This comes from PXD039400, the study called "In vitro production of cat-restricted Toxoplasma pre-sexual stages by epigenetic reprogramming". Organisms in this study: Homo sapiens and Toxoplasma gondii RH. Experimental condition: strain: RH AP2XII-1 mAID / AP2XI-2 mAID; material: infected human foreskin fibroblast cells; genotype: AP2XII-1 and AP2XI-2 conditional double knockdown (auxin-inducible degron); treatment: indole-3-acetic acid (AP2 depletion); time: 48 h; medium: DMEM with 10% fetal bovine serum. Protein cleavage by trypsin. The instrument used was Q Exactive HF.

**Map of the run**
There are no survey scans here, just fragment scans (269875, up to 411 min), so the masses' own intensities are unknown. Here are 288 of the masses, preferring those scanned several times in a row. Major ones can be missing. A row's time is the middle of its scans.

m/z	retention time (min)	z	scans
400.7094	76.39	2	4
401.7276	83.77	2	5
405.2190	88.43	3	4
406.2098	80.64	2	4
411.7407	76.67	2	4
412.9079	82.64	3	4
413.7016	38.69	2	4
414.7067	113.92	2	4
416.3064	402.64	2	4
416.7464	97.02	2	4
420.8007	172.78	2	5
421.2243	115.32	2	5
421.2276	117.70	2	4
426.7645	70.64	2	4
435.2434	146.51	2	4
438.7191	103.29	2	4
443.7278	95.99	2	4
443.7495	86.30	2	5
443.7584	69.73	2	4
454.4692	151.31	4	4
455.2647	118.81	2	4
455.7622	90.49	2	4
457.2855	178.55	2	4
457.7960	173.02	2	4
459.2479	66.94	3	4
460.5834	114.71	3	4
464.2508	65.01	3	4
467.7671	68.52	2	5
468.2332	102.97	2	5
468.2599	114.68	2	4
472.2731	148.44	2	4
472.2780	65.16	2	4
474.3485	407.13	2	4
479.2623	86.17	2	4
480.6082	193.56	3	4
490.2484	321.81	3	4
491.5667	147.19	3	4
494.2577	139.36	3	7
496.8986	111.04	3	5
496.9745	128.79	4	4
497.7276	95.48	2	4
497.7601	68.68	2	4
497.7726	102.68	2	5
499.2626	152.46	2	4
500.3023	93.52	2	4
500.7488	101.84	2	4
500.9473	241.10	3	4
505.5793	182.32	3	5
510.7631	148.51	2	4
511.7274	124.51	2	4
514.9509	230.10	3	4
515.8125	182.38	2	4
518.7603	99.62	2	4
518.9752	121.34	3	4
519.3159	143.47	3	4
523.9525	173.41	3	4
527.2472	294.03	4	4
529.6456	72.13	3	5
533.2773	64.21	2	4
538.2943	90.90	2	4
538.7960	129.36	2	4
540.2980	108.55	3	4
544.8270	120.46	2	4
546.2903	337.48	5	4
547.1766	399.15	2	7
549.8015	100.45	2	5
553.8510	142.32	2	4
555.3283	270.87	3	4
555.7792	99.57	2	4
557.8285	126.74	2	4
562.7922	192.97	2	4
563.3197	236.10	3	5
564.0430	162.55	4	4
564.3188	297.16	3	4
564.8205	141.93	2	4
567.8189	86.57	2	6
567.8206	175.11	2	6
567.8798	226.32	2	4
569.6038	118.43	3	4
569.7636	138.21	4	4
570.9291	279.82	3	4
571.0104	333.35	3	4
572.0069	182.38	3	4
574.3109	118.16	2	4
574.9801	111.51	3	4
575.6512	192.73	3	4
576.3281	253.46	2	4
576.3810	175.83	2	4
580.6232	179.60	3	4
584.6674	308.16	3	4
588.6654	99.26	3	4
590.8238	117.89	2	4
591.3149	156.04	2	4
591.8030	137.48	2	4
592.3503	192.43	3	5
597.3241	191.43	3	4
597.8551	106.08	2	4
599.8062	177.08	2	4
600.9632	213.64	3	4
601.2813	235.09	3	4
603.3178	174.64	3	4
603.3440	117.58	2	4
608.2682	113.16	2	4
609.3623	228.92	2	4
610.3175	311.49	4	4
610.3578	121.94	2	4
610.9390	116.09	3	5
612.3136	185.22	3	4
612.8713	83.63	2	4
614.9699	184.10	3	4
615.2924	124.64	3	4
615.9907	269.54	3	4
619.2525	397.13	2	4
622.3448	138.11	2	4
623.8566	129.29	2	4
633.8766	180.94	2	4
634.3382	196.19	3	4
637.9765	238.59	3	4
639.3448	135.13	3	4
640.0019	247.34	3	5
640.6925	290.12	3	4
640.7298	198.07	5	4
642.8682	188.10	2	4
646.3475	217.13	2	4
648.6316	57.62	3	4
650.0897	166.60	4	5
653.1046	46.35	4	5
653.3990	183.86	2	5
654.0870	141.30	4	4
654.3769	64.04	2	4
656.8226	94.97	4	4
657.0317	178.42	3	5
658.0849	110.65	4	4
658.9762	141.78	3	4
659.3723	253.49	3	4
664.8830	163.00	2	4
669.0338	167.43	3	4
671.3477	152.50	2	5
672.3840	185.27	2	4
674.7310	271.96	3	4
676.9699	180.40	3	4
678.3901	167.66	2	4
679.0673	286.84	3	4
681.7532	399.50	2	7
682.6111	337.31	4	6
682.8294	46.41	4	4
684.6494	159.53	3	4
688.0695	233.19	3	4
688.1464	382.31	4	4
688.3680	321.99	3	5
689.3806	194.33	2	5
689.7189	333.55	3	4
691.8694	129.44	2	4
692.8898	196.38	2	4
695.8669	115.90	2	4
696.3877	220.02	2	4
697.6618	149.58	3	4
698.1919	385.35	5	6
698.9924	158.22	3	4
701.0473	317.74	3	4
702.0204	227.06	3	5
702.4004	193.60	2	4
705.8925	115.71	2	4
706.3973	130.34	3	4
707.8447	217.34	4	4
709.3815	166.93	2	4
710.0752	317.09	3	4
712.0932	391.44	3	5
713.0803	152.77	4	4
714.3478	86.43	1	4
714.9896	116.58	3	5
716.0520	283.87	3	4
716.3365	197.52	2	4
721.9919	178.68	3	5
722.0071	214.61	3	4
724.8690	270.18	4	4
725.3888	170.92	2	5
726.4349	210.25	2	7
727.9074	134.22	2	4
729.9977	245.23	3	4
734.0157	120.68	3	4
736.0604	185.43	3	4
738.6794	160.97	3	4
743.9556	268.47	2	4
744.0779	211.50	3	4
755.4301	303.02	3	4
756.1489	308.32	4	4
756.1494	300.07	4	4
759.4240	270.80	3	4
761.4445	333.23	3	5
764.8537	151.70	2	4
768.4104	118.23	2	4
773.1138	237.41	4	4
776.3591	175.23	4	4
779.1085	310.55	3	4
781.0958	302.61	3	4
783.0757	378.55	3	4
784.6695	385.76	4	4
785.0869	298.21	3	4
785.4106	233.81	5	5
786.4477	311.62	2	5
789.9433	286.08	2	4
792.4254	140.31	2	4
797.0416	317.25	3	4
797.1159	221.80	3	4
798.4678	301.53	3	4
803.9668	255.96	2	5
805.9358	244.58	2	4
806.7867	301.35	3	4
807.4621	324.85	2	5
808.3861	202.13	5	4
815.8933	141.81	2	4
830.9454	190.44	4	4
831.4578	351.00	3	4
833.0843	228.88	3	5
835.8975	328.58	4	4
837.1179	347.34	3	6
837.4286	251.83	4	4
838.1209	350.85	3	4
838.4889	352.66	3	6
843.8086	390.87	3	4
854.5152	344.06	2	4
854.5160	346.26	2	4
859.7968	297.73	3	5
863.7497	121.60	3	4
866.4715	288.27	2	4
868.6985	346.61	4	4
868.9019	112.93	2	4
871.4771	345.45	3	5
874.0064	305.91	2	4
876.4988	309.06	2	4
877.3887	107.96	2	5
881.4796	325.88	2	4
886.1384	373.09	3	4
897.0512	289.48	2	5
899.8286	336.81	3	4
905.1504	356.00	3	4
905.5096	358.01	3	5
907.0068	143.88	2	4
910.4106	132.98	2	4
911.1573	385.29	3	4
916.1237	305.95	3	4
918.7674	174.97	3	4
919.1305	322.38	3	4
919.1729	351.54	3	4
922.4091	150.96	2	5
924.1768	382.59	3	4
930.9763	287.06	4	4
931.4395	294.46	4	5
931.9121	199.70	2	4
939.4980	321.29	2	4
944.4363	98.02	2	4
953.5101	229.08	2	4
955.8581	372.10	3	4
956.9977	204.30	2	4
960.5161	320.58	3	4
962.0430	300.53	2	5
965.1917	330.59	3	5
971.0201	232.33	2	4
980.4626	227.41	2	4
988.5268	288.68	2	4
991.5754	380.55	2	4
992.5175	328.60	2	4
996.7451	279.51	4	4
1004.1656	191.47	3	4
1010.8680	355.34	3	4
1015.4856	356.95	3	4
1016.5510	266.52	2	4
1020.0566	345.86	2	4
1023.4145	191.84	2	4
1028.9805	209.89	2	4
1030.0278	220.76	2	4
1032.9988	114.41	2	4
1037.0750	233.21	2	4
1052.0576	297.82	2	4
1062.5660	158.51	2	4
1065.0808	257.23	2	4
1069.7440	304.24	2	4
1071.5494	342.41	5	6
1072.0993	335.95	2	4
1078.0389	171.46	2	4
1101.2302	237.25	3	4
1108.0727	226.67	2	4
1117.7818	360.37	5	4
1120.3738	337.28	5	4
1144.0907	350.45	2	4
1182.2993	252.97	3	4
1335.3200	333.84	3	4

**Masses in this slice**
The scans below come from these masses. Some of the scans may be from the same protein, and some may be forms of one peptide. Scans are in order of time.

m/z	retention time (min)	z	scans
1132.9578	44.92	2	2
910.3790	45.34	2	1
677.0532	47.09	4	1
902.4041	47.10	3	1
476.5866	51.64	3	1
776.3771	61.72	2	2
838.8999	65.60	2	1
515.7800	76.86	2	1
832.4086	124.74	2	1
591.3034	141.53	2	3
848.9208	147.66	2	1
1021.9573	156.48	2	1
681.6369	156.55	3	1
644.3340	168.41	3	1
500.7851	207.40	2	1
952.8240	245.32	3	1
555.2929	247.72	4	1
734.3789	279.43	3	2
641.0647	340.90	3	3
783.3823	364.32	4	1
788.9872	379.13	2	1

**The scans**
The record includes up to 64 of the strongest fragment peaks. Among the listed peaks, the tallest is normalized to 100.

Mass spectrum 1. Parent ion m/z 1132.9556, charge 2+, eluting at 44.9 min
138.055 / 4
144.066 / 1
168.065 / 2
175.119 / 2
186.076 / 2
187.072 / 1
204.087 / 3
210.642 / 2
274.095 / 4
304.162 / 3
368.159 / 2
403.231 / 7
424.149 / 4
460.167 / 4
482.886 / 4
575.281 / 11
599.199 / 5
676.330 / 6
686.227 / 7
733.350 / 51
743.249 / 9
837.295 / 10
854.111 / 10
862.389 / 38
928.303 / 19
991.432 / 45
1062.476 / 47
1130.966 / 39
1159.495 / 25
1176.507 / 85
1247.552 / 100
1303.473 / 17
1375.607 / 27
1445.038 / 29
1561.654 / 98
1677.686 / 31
Putative IDs:
1. SGEGEEDGEQANAEEGTGDVER (prob. 0.99)
From: Dymeclin (BN1205_072400, B9QAS4, Toxoplasma gondii)
Ion assignments: 1247.552 y_12; 1561.654 y_15; 1176.507 y_11; 733.350 y_7; 1062.476 y_10; 991.432 y_9; 862.389 y_8; 1375.607 y_13; 1159.495 y_11-NH3; 575.281 y_5; 743.249 b_8-H2O; 403.231 y_3; 686.227 b_7-H2O; 676.330 y_6; 460.167 b_5; 304.162 y_2; 175.119 y_1; 187.072 int(GE)

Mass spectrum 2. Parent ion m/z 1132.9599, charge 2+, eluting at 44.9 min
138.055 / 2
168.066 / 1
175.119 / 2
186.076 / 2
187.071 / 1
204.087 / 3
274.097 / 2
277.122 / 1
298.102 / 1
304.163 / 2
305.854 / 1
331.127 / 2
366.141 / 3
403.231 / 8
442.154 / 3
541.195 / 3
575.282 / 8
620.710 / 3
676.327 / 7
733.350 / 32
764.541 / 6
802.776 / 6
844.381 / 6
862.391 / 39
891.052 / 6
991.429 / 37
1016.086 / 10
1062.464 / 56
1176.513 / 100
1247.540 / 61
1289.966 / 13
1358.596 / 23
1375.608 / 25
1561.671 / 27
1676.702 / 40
Same precursor as scan 1 and at about the same time. Recurring here: that scan's y_7, y_8, y_9, y_10, y_11, y_12, y_13 and y_15.
Putative IDs:
1. SGEGEEDGEQANAEEGTGDVER (prob. 0.99)
From: Dymeclin (BN1205_072400, B9QAS4, Toxoplasma gondii)
Ion assignments: 1176.513 y_11; 1247.540 y_12; 1062.464 y_10; 1676.702 y_16; 862.391 y_8; 991.429 y_9; 733.350 y_7; 1561.671 y_15; 1375.608 y_13; 1358.596 y_13-NH3; 575.282 y_5; 403.231 y_3; 676.327 y_6; 844.381 y_8-H2O; 442.154 b_5-H2O; 304.163 y_2; 175.119 y_1; 331.127 b_4; 187.071 int(GE)

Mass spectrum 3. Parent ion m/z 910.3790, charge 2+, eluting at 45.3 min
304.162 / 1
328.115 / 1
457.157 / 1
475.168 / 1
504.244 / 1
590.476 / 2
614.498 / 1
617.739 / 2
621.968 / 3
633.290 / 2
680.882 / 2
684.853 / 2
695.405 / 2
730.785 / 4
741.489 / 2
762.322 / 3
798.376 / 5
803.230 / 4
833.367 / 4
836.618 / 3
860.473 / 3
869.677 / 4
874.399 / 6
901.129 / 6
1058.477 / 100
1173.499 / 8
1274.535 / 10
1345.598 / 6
Putative IDs:
1. DTEEATDPQAEEAEER (prob. 0.99)
From: PhoD-like phosphatase (BN1205_056090, B9QIR8, Toxoplasma gondii)
Ion assignments: 1058.477 y_9; 1274.535 y_11; 1173.499 y_10; 1345.598 y_12; 833.367 y_7; 762.322 y_6; 633.290 y_5; 475.168 b_4; 504.244 y_4; 328.115 b_3-H2O; 304.162 y_2; 457.157 b_4-H2O

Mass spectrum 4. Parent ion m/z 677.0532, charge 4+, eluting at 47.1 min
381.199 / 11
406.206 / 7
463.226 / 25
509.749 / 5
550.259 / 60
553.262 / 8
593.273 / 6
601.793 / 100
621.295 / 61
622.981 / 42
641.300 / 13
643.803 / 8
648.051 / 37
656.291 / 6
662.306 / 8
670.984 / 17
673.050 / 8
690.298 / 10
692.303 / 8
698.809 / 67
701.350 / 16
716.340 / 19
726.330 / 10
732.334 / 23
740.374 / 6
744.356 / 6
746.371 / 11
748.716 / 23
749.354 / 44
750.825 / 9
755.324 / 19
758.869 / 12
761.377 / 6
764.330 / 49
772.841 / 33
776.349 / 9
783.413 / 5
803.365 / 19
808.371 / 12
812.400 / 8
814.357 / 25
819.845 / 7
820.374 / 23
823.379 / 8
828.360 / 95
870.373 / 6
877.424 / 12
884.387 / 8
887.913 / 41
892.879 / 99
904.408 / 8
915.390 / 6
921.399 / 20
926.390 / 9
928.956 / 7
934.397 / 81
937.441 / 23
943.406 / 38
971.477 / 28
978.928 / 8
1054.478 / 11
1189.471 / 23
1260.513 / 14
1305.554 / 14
Putative IDs:
1. GSTQENHLREEDMQETAQASGGSSR (prob. 0.90)
From: PhoD-like phosphatase (BN1205_056090, B9QIR8, Toxoplasma gondii)
Ion assignments: 892.879 b_15²⁺; 828.360 b_14²⁺; 934.397 b_16-H2O²⁺; 698.809 b_12²⁺; 621.295 y_7; 550.259 y_6; 764.330 b_13²⁺; 749.354 y_8; 943.406 b_16²⁺; 463.226 y_5; 732.334 y_8-NH3; 803.365 y_9-NH3; 755.324 b_13-H2O²⁺; 641.300 b_11²⁺; 690.298 b_12-NH3²⁺; 978.928 b_17²⁺; 904.408 y_10-NH3; 819.845 b_14-NH3²⁺; 406.206 y_4

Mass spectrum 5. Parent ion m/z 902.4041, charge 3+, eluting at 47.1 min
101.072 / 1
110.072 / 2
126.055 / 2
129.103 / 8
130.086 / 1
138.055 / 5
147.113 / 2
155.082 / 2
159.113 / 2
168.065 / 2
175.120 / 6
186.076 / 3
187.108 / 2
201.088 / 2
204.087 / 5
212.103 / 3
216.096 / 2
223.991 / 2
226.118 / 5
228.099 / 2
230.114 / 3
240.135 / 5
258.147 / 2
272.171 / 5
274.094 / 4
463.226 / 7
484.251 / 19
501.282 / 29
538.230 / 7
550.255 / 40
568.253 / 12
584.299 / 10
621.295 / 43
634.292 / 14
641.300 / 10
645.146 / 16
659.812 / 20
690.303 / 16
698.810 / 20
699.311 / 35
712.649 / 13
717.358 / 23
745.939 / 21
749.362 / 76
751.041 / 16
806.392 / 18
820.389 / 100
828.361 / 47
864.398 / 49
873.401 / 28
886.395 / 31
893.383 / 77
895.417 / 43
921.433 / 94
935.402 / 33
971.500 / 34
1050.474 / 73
Same neutral mass as scan 4, at another charge and at about the same time. The peaks in common include that scan's b_11²⁺, b_12²⁺, b_14²⁺, y_5, y_6, y_7 and y_8.
Putative IDs:
1. GSTQENHLREEDMQETAQASGGSSR (prob. 0.90)
From: PhoD-like phosphatase (BN1205_056090, B9QIR8, Toxoplasma gondii)
Ion assignments: 820.389 y_9; 921.433 y_10; 749.362 y_8; 1050.474 y_11; 828.361 b_14²⁺; 621.295 y_7; 550.255 y_6; 698.810 b_12²⁺; 690.303 b_12-NH3²⁺; 568.253 b_10-NH3²⁺; 641.300 b_11²⁺; 463.226 y_5; 175.120 y_1; 230.114 int(TQ); 212.103 int(TQ-H2O); 228.099 b_3-H2O; 110.072 immonium H; 216.096 int(ASG); 101.072 immonium Q

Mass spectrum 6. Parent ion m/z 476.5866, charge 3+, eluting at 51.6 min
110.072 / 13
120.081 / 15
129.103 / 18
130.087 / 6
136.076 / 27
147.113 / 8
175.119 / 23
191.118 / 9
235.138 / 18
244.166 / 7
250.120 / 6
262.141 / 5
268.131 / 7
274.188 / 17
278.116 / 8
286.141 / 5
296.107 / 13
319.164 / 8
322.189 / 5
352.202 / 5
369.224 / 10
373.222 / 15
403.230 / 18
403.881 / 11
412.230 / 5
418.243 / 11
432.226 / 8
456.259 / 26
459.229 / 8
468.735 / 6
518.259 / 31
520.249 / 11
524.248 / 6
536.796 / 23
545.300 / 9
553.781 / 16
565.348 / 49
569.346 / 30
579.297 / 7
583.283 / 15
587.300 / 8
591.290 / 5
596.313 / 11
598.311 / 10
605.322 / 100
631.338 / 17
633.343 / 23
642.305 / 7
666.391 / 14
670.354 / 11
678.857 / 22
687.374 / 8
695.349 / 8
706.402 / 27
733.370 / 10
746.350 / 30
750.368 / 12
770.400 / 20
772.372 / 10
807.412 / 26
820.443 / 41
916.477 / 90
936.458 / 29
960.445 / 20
Putative IDs:
1. AFHRPSTLDEVR (prob. 0.99)
From: PhoD-like phosphatase (BN1205_056090, B9QIR8, Toxoplasma gondii)
Ion assignments: 605.322 y_10²⁺; 916.477 y_8; 518.259 y_4; 536.796 y_9²⁺; 175.119 y_1; 678.857 y_11²⁺; 403.230 y_3; 631.338 y_5; 274.188 y_2; 120.081 immonium F; 110.072 immonium H; 596.313 y_10-H2O²⁺; 403.881 y_10³⁺; 191.118 a_2; 268.131 int(PST-H2O); 286.141 int(PST)

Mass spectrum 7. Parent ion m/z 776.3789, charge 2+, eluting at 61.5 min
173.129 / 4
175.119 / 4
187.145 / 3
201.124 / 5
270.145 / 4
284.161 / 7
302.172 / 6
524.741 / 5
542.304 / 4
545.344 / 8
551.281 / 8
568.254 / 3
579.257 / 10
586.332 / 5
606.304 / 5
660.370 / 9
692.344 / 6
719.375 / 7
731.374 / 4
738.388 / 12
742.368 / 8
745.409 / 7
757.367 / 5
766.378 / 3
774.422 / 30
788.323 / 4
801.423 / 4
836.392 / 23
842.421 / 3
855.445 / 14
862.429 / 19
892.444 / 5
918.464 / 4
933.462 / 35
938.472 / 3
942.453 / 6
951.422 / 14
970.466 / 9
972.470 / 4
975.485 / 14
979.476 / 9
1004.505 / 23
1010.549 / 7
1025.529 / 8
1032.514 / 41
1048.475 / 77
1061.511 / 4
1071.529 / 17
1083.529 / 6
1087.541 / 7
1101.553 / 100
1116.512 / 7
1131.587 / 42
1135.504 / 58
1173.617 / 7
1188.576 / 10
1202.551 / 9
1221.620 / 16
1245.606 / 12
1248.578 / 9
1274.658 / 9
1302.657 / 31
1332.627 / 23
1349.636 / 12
Putative IDs:
1. AFSGSPAASDDVSLAR via the M+1 peak (prob. 0.99)
From: Dymeclin (BN1205_072400, B9QAS4, Toxoplasma gondii)
Ion assignments: 1101.553 y_11; 933.462 y_9; 1004.505 y_10; 1332.627 y_14; 862.429 y_8; 1245.606 y_13; 1188.576 y_12; 660.370 y_6; 551.281 y_11²⁺; 545.344 y_5; 175.119 y_1

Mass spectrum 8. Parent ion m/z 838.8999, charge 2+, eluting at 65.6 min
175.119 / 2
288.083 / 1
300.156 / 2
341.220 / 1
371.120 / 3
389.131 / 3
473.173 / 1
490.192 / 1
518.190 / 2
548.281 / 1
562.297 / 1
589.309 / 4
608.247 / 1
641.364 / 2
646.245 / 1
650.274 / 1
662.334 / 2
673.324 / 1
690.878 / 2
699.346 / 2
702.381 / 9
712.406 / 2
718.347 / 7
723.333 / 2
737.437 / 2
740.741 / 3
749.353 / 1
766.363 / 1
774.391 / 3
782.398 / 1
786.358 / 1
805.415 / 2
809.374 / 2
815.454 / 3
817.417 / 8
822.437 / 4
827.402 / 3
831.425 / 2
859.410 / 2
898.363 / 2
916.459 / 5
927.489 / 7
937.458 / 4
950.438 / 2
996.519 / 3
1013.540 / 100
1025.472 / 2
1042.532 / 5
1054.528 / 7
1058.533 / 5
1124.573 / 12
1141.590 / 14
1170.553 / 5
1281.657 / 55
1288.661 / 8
Putative IDs:
1. DGDTFQPVVETGAGAGR (prob. 0.99)
From: Dymeclin (BN1205_072400, B9QAS4, Toxoplasma gondii)
Ion assignments: 1013.540 y_11; 1141.590 y_12; 1124.573 y_12-NH3; 817.417 y_9; 1288.661 y_13; 718.347 y_8; 589.309 y_7; 389.131 b_4; 371.120 b_4-H2O; 996.519 y_11-NH3; 518.190 b_5-H2O; 175.119 y_1; 562.297 y_12-H2O²⁺; 646.245 b_6-H2O; 288.083 b_3

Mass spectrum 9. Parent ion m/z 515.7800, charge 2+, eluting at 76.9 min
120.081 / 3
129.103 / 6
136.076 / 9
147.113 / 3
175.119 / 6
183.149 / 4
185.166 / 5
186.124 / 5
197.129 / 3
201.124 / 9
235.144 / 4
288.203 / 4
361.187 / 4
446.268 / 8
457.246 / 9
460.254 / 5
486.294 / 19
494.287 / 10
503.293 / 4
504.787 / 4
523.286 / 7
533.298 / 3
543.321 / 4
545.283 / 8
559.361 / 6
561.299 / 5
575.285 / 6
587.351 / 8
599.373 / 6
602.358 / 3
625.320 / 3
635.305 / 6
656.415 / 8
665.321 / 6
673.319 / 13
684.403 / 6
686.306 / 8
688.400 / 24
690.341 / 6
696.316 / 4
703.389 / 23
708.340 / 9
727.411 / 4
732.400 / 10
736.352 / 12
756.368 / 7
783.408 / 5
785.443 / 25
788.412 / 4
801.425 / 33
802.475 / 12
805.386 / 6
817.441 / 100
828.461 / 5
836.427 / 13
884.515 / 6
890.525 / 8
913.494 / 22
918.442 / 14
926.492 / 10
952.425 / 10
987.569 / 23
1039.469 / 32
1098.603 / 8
Putative IDs:
1. NVEEILSAR (prob. 0.99)
From: PhoD-like phosphatase (BN1205_056090, B9QIR8, Toxoplasma gondii)
Ion assignments: 817.441 y_7; 688.400 y_6; 446.268 y_4; 175.119 y_1; 559.361 y_5; 186.124 a_2

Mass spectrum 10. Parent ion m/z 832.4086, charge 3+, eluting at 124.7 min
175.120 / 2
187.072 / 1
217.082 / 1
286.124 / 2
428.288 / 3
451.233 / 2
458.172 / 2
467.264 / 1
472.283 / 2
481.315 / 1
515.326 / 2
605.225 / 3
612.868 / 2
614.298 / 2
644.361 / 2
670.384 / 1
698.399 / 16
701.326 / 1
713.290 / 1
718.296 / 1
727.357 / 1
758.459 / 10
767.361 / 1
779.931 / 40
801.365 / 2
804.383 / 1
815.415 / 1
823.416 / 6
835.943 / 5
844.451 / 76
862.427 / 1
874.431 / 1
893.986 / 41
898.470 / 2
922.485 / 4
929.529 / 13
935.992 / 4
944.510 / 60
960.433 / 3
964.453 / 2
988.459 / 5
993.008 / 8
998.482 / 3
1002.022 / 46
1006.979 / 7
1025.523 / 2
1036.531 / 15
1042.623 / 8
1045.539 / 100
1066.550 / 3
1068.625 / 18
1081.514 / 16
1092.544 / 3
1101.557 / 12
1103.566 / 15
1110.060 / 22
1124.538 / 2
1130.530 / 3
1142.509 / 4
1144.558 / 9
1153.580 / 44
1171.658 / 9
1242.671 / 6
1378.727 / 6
Putative IDs:
1. GESESDTVEYGNRPNVPYPLLR via the M+3 peak (prob. 0.99)
From: PhoD-like phosphatase (BN1205_056090, B9QIR8, Toxoplasma gondii)
Ion assignments: 1045.539 y_18²⁺; 844.451 y_14²⁺; 944.510 y_16²⁺; 1002.022 y_17²⁺; 1153.580 y_20²⁺; 893.986 y_15²⁺; 779.931 y_13²⁺; 1110.060 y_19²⁺; 1068.625 y_9; 698.399 y_12²⁺; 1036.531 y_18-H2O²⁺; 1101.557 y_19-NH3²⁺; 758.459 y_6; 835.943 y_14-NH3²⁺; 935.992 y_16-NH3²⁺; 175.120 y_1; 612.868 y_10²⁺; 217.082 int(ES); 187.072 b_2; 481.315 y_4-NH3

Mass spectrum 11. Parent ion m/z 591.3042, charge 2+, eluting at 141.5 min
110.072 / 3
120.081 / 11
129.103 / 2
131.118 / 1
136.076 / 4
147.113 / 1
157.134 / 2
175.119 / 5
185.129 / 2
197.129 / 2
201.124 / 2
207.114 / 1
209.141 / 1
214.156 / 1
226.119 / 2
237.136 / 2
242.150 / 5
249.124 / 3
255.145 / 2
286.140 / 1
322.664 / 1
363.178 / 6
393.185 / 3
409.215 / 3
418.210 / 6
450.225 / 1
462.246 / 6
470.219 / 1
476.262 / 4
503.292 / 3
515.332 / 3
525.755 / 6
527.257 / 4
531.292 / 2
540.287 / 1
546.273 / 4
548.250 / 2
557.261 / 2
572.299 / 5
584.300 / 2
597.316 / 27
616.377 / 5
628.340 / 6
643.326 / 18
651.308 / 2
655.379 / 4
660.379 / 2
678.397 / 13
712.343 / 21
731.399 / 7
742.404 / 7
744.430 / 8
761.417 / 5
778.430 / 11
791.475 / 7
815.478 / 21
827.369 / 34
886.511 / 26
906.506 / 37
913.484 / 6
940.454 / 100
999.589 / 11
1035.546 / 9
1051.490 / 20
Putative IDs:
1. IQLDDGFAFR (prob. 0.99)
From: PhoD-like phosphatase (BN1205_056090, B9QIR8, Toxoplasma gondii)
Ion assignments: 940.454 y_8; 827.369 y_7; 597.316 y_5; 712.343 y_6; 1051.490 y_9-NH3; 120.081 immonium F; 525.755 y_9-H2O²⁺; 175.119 y_1; 242.150 b_2; 214.156 a_2

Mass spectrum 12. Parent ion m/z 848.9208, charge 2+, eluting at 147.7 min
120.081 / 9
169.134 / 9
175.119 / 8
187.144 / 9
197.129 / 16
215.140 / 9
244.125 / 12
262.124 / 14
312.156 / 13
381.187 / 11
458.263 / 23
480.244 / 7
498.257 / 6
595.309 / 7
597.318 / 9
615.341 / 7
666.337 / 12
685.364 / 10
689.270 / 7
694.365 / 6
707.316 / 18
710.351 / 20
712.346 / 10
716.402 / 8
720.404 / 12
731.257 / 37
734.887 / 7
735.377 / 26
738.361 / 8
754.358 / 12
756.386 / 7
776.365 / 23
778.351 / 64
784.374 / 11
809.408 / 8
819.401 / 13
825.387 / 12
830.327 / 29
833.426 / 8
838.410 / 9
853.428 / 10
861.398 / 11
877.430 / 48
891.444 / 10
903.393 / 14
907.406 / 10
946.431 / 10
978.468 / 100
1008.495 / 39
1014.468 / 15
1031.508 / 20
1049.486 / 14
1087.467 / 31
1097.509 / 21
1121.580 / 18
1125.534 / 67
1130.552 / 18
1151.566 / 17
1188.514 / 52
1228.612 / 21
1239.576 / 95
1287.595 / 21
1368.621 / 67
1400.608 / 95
Putative IDs:
1. TLLENFTVAC[Carbamidomethyl]TAAER via the M+1 peak (prob. 0.99)
From: Dymeclin (BN1205_072400, B9QAS4, Toxoplasma gondii)
Ion assignments: 978.468 y_9; 1239.576 y_11; 1368.621 y_12; 1125.534 y_10; 778.351 y_7; 877.430 y_8; 707.316 y_6; 197.129 b_2-H2O; 215.140 b_2; 187.144 a_2; 120.081 immonium F; 175.119 y_1

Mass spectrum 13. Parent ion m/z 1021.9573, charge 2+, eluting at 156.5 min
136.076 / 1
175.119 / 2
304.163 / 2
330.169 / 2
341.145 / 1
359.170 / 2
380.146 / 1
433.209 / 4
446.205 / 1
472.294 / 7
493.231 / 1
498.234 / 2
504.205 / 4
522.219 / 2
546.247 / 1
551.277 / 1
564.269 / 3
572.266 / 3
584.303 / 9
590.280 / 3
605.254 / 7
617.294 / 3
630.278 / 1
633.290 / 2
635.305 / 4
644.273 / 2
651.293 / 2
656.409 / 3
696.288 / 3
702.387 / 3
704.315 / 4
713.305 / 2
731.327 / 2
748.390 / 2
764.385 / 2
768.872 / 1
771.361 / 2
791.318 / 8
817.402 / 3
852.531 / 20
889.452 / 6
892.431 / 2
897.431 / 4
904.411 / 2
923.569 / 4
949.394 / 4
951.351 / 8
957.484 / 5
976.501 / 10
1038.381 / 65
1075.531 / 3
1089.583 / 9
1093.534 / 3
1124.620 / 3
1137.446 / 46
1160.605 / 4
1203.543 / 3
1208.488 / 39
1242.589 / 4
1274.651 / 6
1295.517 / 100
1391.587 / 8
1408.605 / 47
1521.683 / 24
Putative IDs:
1. AAYSELLSAVSC[Carbamidomethyl]GEGDEER (prob. 0.99)
From: PhoD-like phosphatase (BN1205_056090, B9QIR8, Toxoplasma gondii)
Ion assignments: 1295.517 y_12; 1038.381 y_9; 1408.605 y_13; 1137.446 y_10; 1208.488 y_11; 1521.683 y_14; 1391.587 y_13-NH3; 951.351 y_8; 791.318 y_7; 605.254 y_5; 635.305 b_6; 433.209 y_3; 504.205 b_5-H2O; 617.294 b_6-H2O; 696.288 y_13-NH3²⁺; 748.390 b_7; 330.169 int(SEL); 522.219 b_5; 304.163 y_2; 175.119 y_1; 136.076 immonium Y; 493.231 int(YSEL); 380.146 int(YSE)

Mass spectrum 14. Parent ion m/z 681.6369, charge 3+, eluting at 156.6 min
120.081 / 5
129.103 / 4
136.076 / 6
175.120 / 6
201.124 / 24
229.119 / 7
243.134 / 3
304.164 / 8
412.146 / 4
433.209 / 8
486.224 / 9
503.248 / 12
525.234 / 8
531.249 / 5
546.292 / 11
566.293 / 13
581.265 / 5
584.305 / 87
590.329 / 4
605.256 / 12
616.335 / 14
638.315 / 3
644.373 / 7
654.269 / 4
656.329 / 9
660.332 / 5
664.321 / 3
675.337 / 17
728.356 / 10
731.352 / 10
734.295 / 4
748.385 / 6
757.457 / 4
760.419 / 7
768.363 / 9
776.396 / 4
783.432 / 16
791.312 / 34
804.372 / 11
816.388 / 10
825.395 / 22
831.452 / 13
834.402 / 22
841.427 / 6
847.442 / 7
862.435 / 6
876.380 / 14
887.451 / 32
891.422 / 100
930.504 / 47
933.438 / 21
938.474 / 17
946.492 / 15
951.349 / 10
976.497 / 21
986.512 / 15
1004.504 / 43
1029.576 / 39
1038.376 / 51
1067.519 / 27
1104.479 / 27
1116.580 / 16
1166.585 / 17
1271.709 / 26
Same neutral mass as scan 13, at another charge and at about the same time. Shared peaks include scan 13's b_7, y_1, y_2, y_3, y_5, y_7, y_8 and y_9.
Putative IDs:
1. AAYSELLSAVSC[Carbamidomethyl]GEGDEER (prob. 0.90)
From: PhoD-like phosphatase (BN1205_056090, B9QIR8, Toxoplasma gondii)
Ion assignments: 1038.376 y_9; 791.312 y_7; 605.256 y_5; 951.349 y_8; 433.209 y_3; 304.164 y_2; 748.385 b_7; 175.120 y_1; 136.076 immonium Y; 734.295 y_6
Probably mixed in: DLEGENIEIVFAKPPDQK [z=3] - 229.119 b_2; 584.305 y_5; 930.504 y_8; 1029.576 y_9; 1271.709 y_11

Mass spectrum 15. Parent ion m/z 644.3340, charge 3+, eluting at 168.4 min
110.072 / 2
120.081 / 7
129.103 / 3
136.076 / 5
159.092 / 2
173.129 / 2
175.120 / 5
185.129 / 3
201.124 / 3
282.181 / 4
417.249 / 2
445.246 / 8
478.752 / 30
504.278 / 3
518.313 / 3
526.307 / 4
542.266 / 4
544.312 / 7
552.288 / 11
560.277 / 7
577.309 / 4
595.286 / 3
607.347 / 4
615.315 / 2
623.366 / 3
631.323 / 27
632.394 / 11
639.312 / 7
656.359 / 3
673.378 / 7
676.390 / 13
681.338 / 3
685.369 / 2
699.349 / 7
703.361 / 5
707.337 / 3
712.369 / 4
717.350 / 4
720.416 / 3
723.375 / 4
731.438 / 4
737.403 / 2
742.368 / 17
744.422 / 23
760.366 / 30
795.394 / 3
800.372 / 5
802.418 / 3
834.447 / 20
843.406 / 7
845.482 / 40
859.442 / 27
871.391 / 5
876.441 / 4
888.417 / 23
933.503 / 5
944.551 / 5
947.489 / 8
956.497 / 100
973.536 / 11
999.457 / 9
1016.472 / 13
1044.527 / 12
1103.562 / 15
Putative IDs:
1. LAPALYVWQQEAQQER via the M+1 peak (prob. 0.99)
From: Dymeclin (BN1205_072400, B9QAS4, Toxoplasma gondii)
Ion assignments: 760.366 y_6; 631.323 y_5; 888.417 y_7; 1016.472 y_8; 999.457 y_8-NH3; 445.246 int(PALY); 544.312 int(PALYV); 560.277 y_4; 871.391 y_7-NH3; 175.120 y_1; 136.076 immonium Y; 282.181 b_3; 542.266 y_4-H2O; 185.129 b_2; 159.092 immonium W

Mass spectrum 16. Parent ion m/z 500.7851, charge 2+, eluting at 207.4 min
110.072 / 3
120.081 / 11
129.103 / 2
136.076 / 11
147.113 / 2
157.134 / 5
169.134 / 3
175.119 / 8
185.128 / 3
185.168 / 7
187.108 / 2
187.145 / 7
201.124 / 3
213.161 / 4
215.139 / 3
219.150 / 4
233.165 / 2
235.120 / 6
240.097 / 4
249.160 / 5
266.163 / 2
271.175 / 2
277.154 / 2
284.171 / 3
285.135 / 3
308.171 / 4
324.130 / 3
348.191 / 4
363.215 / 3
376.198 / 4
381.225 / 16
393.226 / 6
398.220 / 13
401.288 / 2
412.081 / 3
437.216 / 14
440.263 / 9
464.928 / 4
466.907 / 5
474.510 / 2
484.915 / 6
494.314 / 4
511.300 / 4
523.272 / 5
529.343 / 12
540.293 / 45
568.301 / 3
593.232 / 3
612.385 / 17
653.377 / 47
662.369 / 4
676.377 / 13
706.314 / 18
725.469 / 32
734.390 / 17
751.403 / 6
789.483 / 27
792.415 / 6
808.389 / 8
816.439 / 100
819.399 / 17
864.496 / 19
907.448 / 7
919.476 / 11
Putative IDs:
1. ALYLFFAR (prob. 0.99)
From: Dymeclin (BN1205_072400, B9QAS4, Toxoplasma gondii)
Ion assignments: 816.439 y_6; 653.377 y_5; 540.293 y_4; 120.081 immonium F; 136.076 immonium Y; 175.119 y_1; 393.226 y_3; 523.272 y_4-NH3; 157.134 a_2; 376.198 y_3-NH3; 348.191 b_3; 185.128 b_2
Probably mixed in: LGHEPGDLVLVIQELPHK [z=4] - 147.113 y_1; 284.171 y_2; 308.171 b_3; 381.225 y_3; 437.216 b_4; 706.314 b_7; 819.399 b_8; 864.496 y_7

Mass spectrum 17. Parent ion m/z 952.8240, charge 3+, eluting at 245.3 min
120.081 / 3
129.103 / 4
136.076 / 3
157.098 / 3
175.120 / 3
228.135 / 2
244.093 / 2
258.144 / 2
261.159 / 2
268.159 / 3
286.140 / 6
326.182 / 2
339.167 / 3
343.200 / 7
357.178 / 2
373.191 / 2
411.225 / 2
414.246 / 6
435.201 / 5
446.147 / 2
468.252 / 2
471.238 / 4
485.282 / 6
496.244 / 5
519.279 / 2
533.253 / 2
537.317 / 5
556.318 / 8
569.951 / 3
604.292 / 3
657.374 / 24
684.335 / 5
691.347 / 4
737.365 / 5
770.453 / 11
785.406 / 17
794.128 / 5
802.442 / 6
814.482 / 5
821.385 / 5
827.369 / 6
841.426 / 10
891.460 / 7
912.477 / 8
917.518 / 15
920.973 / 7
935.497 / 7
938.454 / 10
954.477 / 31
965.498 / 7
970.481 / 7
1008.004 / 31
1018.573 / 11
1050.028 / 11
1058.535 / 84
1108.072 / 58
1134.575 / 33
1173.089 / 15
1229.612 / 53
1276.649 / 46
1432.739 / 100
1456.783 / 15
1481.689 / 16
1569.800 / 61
Putative IDs:
1. GVELNEVTSSGLTHGVEETFLTAAAPAR (prob. 0.99)
From: PhoD-like phosphatase (BN1205_056090, B9QIR8, Toxoplasma gondii)
Ion assignments: 1432.739 y_14; 1058.535 y_21²⁺; 1569.800 y_15; 1108.072 y_22²⁺; 1229.612 y_24²⁺; 1276.649 y_12; 1008.004 y_20²⁺; 657.374 y_7; 785.406 y_15²⁺; 917.518 y_9; 1018.573 y_10; 1050.028 y_21-NH3²⁺; 770.453 y_8; 556.318 y_6; 912.477 y_18-NH3²⁺; 970.481 b_19²⁺; 920.973 y_18²⁺; 414.246 y_4; 286.140 b_3; 485.282 y_5; 496.244 b_5-NH3; 129.103 a_2; 339.167 int(ELN-H2O); 157.098 b_2; 175.120 y_1; 120.081 immonium F; 468.252 y_5-NH3; 261.159 int(FL); 258.144 a_3; 228.135 int(LN); 244.093 int(NE); 357.178 int(ELN); 326.182 y_3-NH3

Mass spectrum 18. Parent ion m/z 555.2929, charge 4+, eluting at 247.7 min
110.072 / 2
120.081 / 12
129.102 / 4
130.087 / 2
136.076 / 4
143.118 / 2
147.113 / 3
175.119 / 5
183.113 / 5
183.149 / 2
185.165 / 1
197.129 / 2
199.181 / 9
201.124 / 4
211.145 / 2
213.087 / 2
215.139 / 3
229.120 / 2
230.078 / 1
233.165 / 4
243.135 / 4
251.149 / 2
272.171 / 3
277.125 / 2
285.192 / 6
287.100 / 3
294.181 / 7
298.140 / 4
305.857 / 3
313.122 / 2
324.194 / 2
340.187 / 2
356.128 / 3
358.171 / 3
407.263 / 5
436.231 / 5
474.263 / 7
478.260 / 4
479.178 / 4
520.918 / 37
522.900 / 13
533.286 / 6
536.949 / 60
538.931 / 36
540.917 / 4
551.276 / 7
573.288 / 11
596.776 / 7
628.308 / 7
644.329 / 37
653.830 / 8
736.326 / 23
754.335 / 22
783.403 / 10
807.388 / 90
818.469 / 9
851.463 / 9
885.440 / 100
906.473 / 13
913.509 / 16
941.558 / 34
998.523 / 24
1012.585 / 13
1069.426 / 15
Putative IDs:
1. QKPDLFALLGDNVYAHNFR (prob. 0.90)
From: PhoD-like phosphatase (BN1205_056090, B9QIR8, Toxoplasma gondii)
Ion assignments: 807.388 y_6; 644.329 y_5; 913.509 b_8; 906.473 y_7; 120.081 immonium F; 573.288 y_4; 783.403 b_7-NH3; 596.776 y_10²⁺; 175.119 y_1; 436.231 y_3; 136.076 immonium Y; 287.100 int(GDN); 110.072 immonium H

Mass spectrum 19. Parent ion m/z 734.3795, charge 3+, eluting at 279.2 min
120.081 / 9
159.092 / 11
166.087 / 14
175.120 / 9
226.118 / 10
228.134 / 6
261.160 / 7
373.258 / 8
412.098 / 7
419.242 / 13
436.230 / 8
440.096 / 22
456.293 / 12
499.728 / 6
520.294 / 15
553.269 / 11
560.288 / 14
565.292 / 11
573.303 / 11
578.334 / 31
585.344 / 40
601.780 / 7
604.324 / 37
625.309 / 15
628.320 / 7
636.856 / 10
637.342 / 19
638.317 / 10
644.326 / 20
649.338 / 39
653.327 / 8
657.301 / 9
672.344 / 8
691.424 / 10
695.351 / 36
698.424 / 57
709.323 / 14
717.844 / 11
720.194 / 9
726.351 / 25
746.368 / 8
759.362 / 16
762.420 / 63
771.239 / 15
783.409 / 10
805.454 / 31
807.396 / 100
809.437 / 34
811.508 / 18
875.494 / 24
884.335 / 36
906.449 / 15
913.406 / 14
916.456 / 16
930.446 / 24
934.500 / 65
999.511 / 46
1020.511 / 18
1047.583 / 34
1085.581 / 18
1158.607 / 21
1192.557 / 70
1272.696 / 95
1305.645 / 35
Relative to scan 18, this peptide measures about 17.03 Da lighter. The peaks in common include scan 18's y_1, y_3, y_4, y_5 and y_6.
Putative IDs:
1. [Gln->pyro-Glu]-QKPDLFALLGDNVYAHNFR (prob. 0.99)
From: PhoD-like phosphatase (BN1205_056090, B9QIR8, Toxoplasma gondii)
Ion assignments: 807.396 y_6; 1192.557 y_10; 695.351 b_6-NH3; 1305.645 y_11; 644.326 y_5; 1020.511 y_8; 906.449 y_7; 573.303 y_4; 565.292 b_5; 783.409 b_7; 120.081 immonium F; 175.120 y_1; 653.327 y_11²⁺; 436.230 y_3
Probably mixed in: VNESSLNWPQLENIGNFIK [z=3] - 578.334 y_5; 934.500 y_8; 1047.583 y_9; 1272.696 y_11

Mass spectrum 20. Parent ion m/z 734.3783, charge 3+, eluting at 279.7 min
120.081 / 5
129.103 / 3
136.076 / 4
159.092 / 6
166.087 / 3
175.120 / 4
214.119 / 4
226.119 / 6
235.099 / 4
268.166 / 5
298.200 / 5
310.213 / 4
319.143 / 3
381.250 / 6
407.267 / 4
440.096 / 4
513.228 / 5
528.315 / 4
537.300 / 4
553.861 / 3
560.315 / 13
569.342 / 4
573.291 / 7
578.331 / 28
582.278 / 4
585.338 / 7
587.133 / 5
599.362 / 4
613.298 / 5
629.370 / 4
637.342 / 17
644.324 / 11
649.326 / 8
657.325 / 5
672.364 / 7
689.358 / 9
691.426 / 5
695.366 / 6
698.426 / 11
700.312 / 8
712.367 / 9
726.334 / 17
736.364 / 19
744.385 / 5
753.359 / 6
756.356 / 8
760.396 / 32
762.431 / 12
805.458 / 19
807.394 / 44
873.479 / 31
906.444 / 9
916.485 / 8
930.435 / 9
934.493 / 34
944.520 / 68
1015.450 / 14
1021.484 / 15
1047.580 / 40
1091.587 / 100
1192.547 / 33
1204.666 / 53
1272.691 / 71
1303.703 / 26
Same precursor as scan 19. The peaks in common include scan 19's y_1, y_4, y_5, y_6, y_7 and y_10.
Putative IDs:
1. [Gln->pyro-Glu]-QKPDLFALLGDNVYAHNFR (prob. 0.90)
From: PhoD-like phosphatase (BN1205_056090, B9QIR8, Toxoplasma gondii)
Ion assignments: 807.394 y_6; 1192.547 y_10; 736.364 y_13-H2O²⁺; 644.324 y_5; 906.444 y_7; 689.358 b_13-NH3²⁺; 712.367 b_6; 573.291 y_4; 120.081 immonium F; 175.120 y_1; 136.076 immonium Y
Probably mixed in: VNESSLNWPQLENIGNFIK [z=3] - 214.119 b_2; 407.267 y_3; 578.331 y_5; 805.458 y_7; 930.435 b_8; 934.493 y_8; 1047.580 y_9; 1272.691 y_11

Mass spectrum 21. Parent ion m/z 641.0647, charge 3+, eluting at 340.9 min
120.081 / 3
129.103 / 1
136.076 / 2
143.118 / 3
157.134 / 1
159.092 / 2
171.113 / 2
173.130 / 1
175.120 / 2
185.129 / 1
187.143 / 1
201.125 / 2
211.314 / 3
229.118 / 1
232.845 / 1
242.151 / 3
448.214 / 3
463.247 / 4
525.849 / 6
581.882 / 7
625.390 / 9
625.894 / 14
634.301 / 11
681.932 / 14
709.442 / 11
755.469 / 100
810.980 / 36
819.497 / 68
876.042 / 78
Putative IDs:
1. AVLQFLSIALRPPLLNR (prob. 0.99)
From: Dymeclin (BN1205_072400, B9QAS4, Toxoplasma gondii)
Ion assignments: 755.469 y_13²⁺; 876.042 y_15²⁺; 819.497 y_14²⁺; 810.980 y_14-NH3²⁺; 625.894 y_11²⁺ isotope; 681.932 y_12²⁺; 709.442 y_6; 625.390 y_11²⁺; 581.882 y_10²⁺; 242.151 int(LQ); 120.081 immonium F; 143.118 a_2; 175.120 y_1; 171.113 b_2; 201.125 int(LS); 173.130 int(LS-CO); 157.134 int(IA-CO); 185.129 int(IA)

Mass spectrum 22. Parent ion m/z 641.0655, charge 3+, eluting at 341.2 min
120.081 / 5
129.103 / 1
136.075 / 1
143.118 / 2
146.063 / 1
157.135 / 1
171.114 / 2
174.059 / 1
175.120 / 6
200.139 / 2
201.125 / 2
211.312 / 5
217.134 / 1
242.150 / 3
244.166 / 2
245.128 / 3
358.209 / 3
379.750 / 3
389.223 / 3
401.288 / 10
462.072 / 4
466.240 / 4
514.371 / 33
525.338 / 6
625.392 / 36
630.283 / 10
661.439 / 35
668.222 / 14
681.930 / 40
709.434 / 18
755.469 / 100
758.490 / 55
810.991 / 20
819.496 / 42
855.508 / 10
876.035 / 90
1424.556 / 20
The same precursor as scan 21 and at about the same time. Recurring here: that scan's b_2, y_1, y_6, y_11²⁺, y_12²⁺, y_13²⁺, y_14²⁺ and y_15²⁺.
Putative IDs:
1. AVLQFLSIALRPPLLNR (prob. 0.99)
From: Dymeclin (BN1205_072400, B9QAS4, Toxoplasma gondii)
Ion assignments: 755.469 y_13²⁺; 876.035 y_15²⁺; 819.496 y_14²⁺; 681.930 y_12²⁺; 625.392 y_11²⁺; 810.991 y_14-NH3²⁺; 709.434 y_6; 855.508 b_8-NH3; 175.120 y_1; 525.338 y_9²⁺; 120.081 immonium F; 242.150 int(LQ); 389.223 int(LQF); 143.118 a_2; 201.125 int(LS); 171.114 b_2

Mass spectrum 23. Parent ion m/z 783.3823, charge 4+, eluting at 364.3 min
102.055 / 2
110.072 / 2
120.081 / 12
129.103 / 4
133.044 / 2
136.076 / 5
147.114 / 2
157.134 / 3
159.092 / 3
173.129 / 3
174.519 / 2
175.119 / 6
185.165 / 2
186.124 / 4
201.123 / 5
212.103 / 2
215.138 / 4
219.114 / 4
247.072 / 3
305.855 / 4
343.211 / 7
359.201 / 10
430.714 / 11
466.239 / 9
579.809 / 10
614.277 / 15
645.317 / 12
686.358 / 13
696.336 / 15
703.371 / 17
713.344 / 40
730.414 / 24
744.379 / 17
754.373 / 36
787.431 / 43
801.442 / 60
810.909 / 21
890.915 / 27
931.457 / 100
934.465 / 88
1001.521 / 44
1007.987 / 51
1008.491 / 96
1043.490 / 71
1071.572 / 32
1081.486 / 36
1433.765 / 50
Putative IDs:
1. TPTEANVFAIAFSC[Carbamidomethyl]LYDASHFSVNKPSR via the M+1 peak (prob. 0.90)
From: Dymeclin (BN1205_072400, B9QAS4, Toxoplasma gondii)
Ion assignments: 931.457 b_9; 1008.491 y_17²⁺ isotope; 1043.490 y_18²⁺; 1007.987 y_17²⁺; 787.431 y_7; 713.344 b_7; 754.373 y_13²⁺; 1071.572 y_9; 890.915 y_15²⁺; 810.909 y_14²⁺; 614.277 b_6; 120.081 immonium F; 359.201 y_3; 579.809 y_10²⁺; 175.119 y_1; 136.076 immonium Y; 219.114 int(FA); 110.072 immonium H; 102.055 immonium E; 133.044 immonium C(cam)

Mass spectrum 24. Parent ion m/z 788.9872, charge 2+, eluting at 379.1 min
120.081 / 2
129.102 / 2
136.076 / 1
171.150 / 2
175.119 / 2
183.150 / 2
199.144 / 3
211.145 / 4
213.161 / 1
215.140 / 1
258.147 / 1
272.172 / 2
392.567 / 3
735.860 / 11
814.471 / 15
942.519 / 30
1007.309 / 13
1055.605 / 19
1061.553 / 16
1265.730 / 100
Putative IDs:
1. VVIPLLQMLNALPR (prob. 0.99)
From: Dymeclin (BN1205_072400, B9QAS4, Toxoplasma gondii)
Ion assignments: 1265.730 y_11; 942.519 y_8; 1055.605 y_9; 211.145 int(IP); 199.144 b_2; 171.150 a_2; 175.119 y_1; 183.150 int(IP-CO); 272.172 y_2; 213.161 int(VI)

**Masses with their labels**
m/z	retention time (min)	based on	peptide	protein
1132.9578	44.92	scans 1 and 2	SGEGEEDGEQANAEEGTGDVER	Dymeclin (B9QAS4)
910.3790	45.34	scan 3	DTEEATDPQAEEAEER	PhoD-like phosphatase (B9QIR8)
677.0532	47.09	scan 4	GSTQENHLREEDMQETAQASGGSSR	PhoD-like phosphatase (B9QIR8)
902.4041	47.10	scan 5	GSTQENHLREEDMQETAQASGGSSR	PhoD-like phosphatase (B9QIR8)
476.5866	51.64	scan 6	AFHRPSTLDEVR	PhoD-like phosphatase (B9QIR8)
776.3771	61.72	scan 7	AFSGSPAASDDVSLAR via the M+1 peak	Dymeclin (B9QAS4)
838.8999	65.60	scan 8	DGDTFQPVVETGAGAGR	Dymeclin (B9QAS4)
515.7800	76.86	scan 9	NVEEILSAR	PhoD-like phosphatase (B9QIR8)
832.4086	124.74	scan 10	GESESDTVEYGNRPNVPYPLLR via the M+3 peak	PhoD-like phosphatase (B9QIR8)
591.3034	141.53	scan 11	IQLDDGFAFR	PhoD-like phosphatase (B9QIR8)
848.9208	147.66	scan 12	TLLENFTVAC[Carbamidomethyl]TAAER via the M+1 peak	Dymeclin (B9QAS4)
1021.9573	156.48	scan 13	AAYSELLSAVSC[Carbamidomethyl]GEGDEER	PhoD-like phosphatase (B9QIR8)
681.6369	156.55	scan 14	AAYSELLSAVSC[Carbamidomethyl]GEGDEER	PhoD-like phosphatase (B9QIR8)
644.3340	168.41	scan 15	LAPALYVWQQEAQQER via the M+1 peak	Dymeclin (B9QAS4)
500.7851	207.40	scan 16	ALYLFFAR	Dymeclin (B9QAS4)
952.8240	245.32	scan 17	GVELNEVTSSGLTHGVEETFLTAAAPAR	PhoD-like phosphatase (B9QIR8)
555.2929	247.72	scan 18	QKPDLFALLGDNVYAHNFR	PhoD-like phosphatase (B9QIR8)
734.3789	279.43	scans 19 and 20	[Gln->pyro-Glu]-QKPDLFALLGDNVYAHNFR	PhoD-like phosphatase (B9QIR8)
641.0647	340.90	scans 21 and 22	AVLQFLSIALRPPLLNR	Dymeclin (B9QAS4)
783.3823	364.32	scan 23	TPTEANVFAIAFSC[Carbamidomethyl]LYDASHFSVNKPSR via the M+1 peak	Dymeclin (B9QAS4)
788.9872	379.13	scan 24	VVIPLLQMLNALPR	Dymeclin (B9QAS4)

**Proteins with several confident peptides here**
- Scans 1, 2, 7, 8, 12, 15, 16, 21, 22, 23 and 24: 9 peptides of Dymeclin (BN1205_072400, B9QAS4, Toxoplasma gondii). These scans cover residues 121-128, 568-589, 765-781, 825-840, 1029-1044, 1046-1073, 1156-1169, 1362-1378 and 1397-1411 of its 1637 residues.
- Scans 3, 4, 5, 6, 9, 10, 11, 13, 14, 17, 18, 19 and 20: 9 peptides of PhoD-like phosphatase (BN1205_056090, B9QIR8, Toxoplasma gondii). These scans cover residues 138-156, 186-197, 273-282, 562-589, 658-673, 691-709, 817-838, 971-995 and 1062-1070 of its 1214 residues.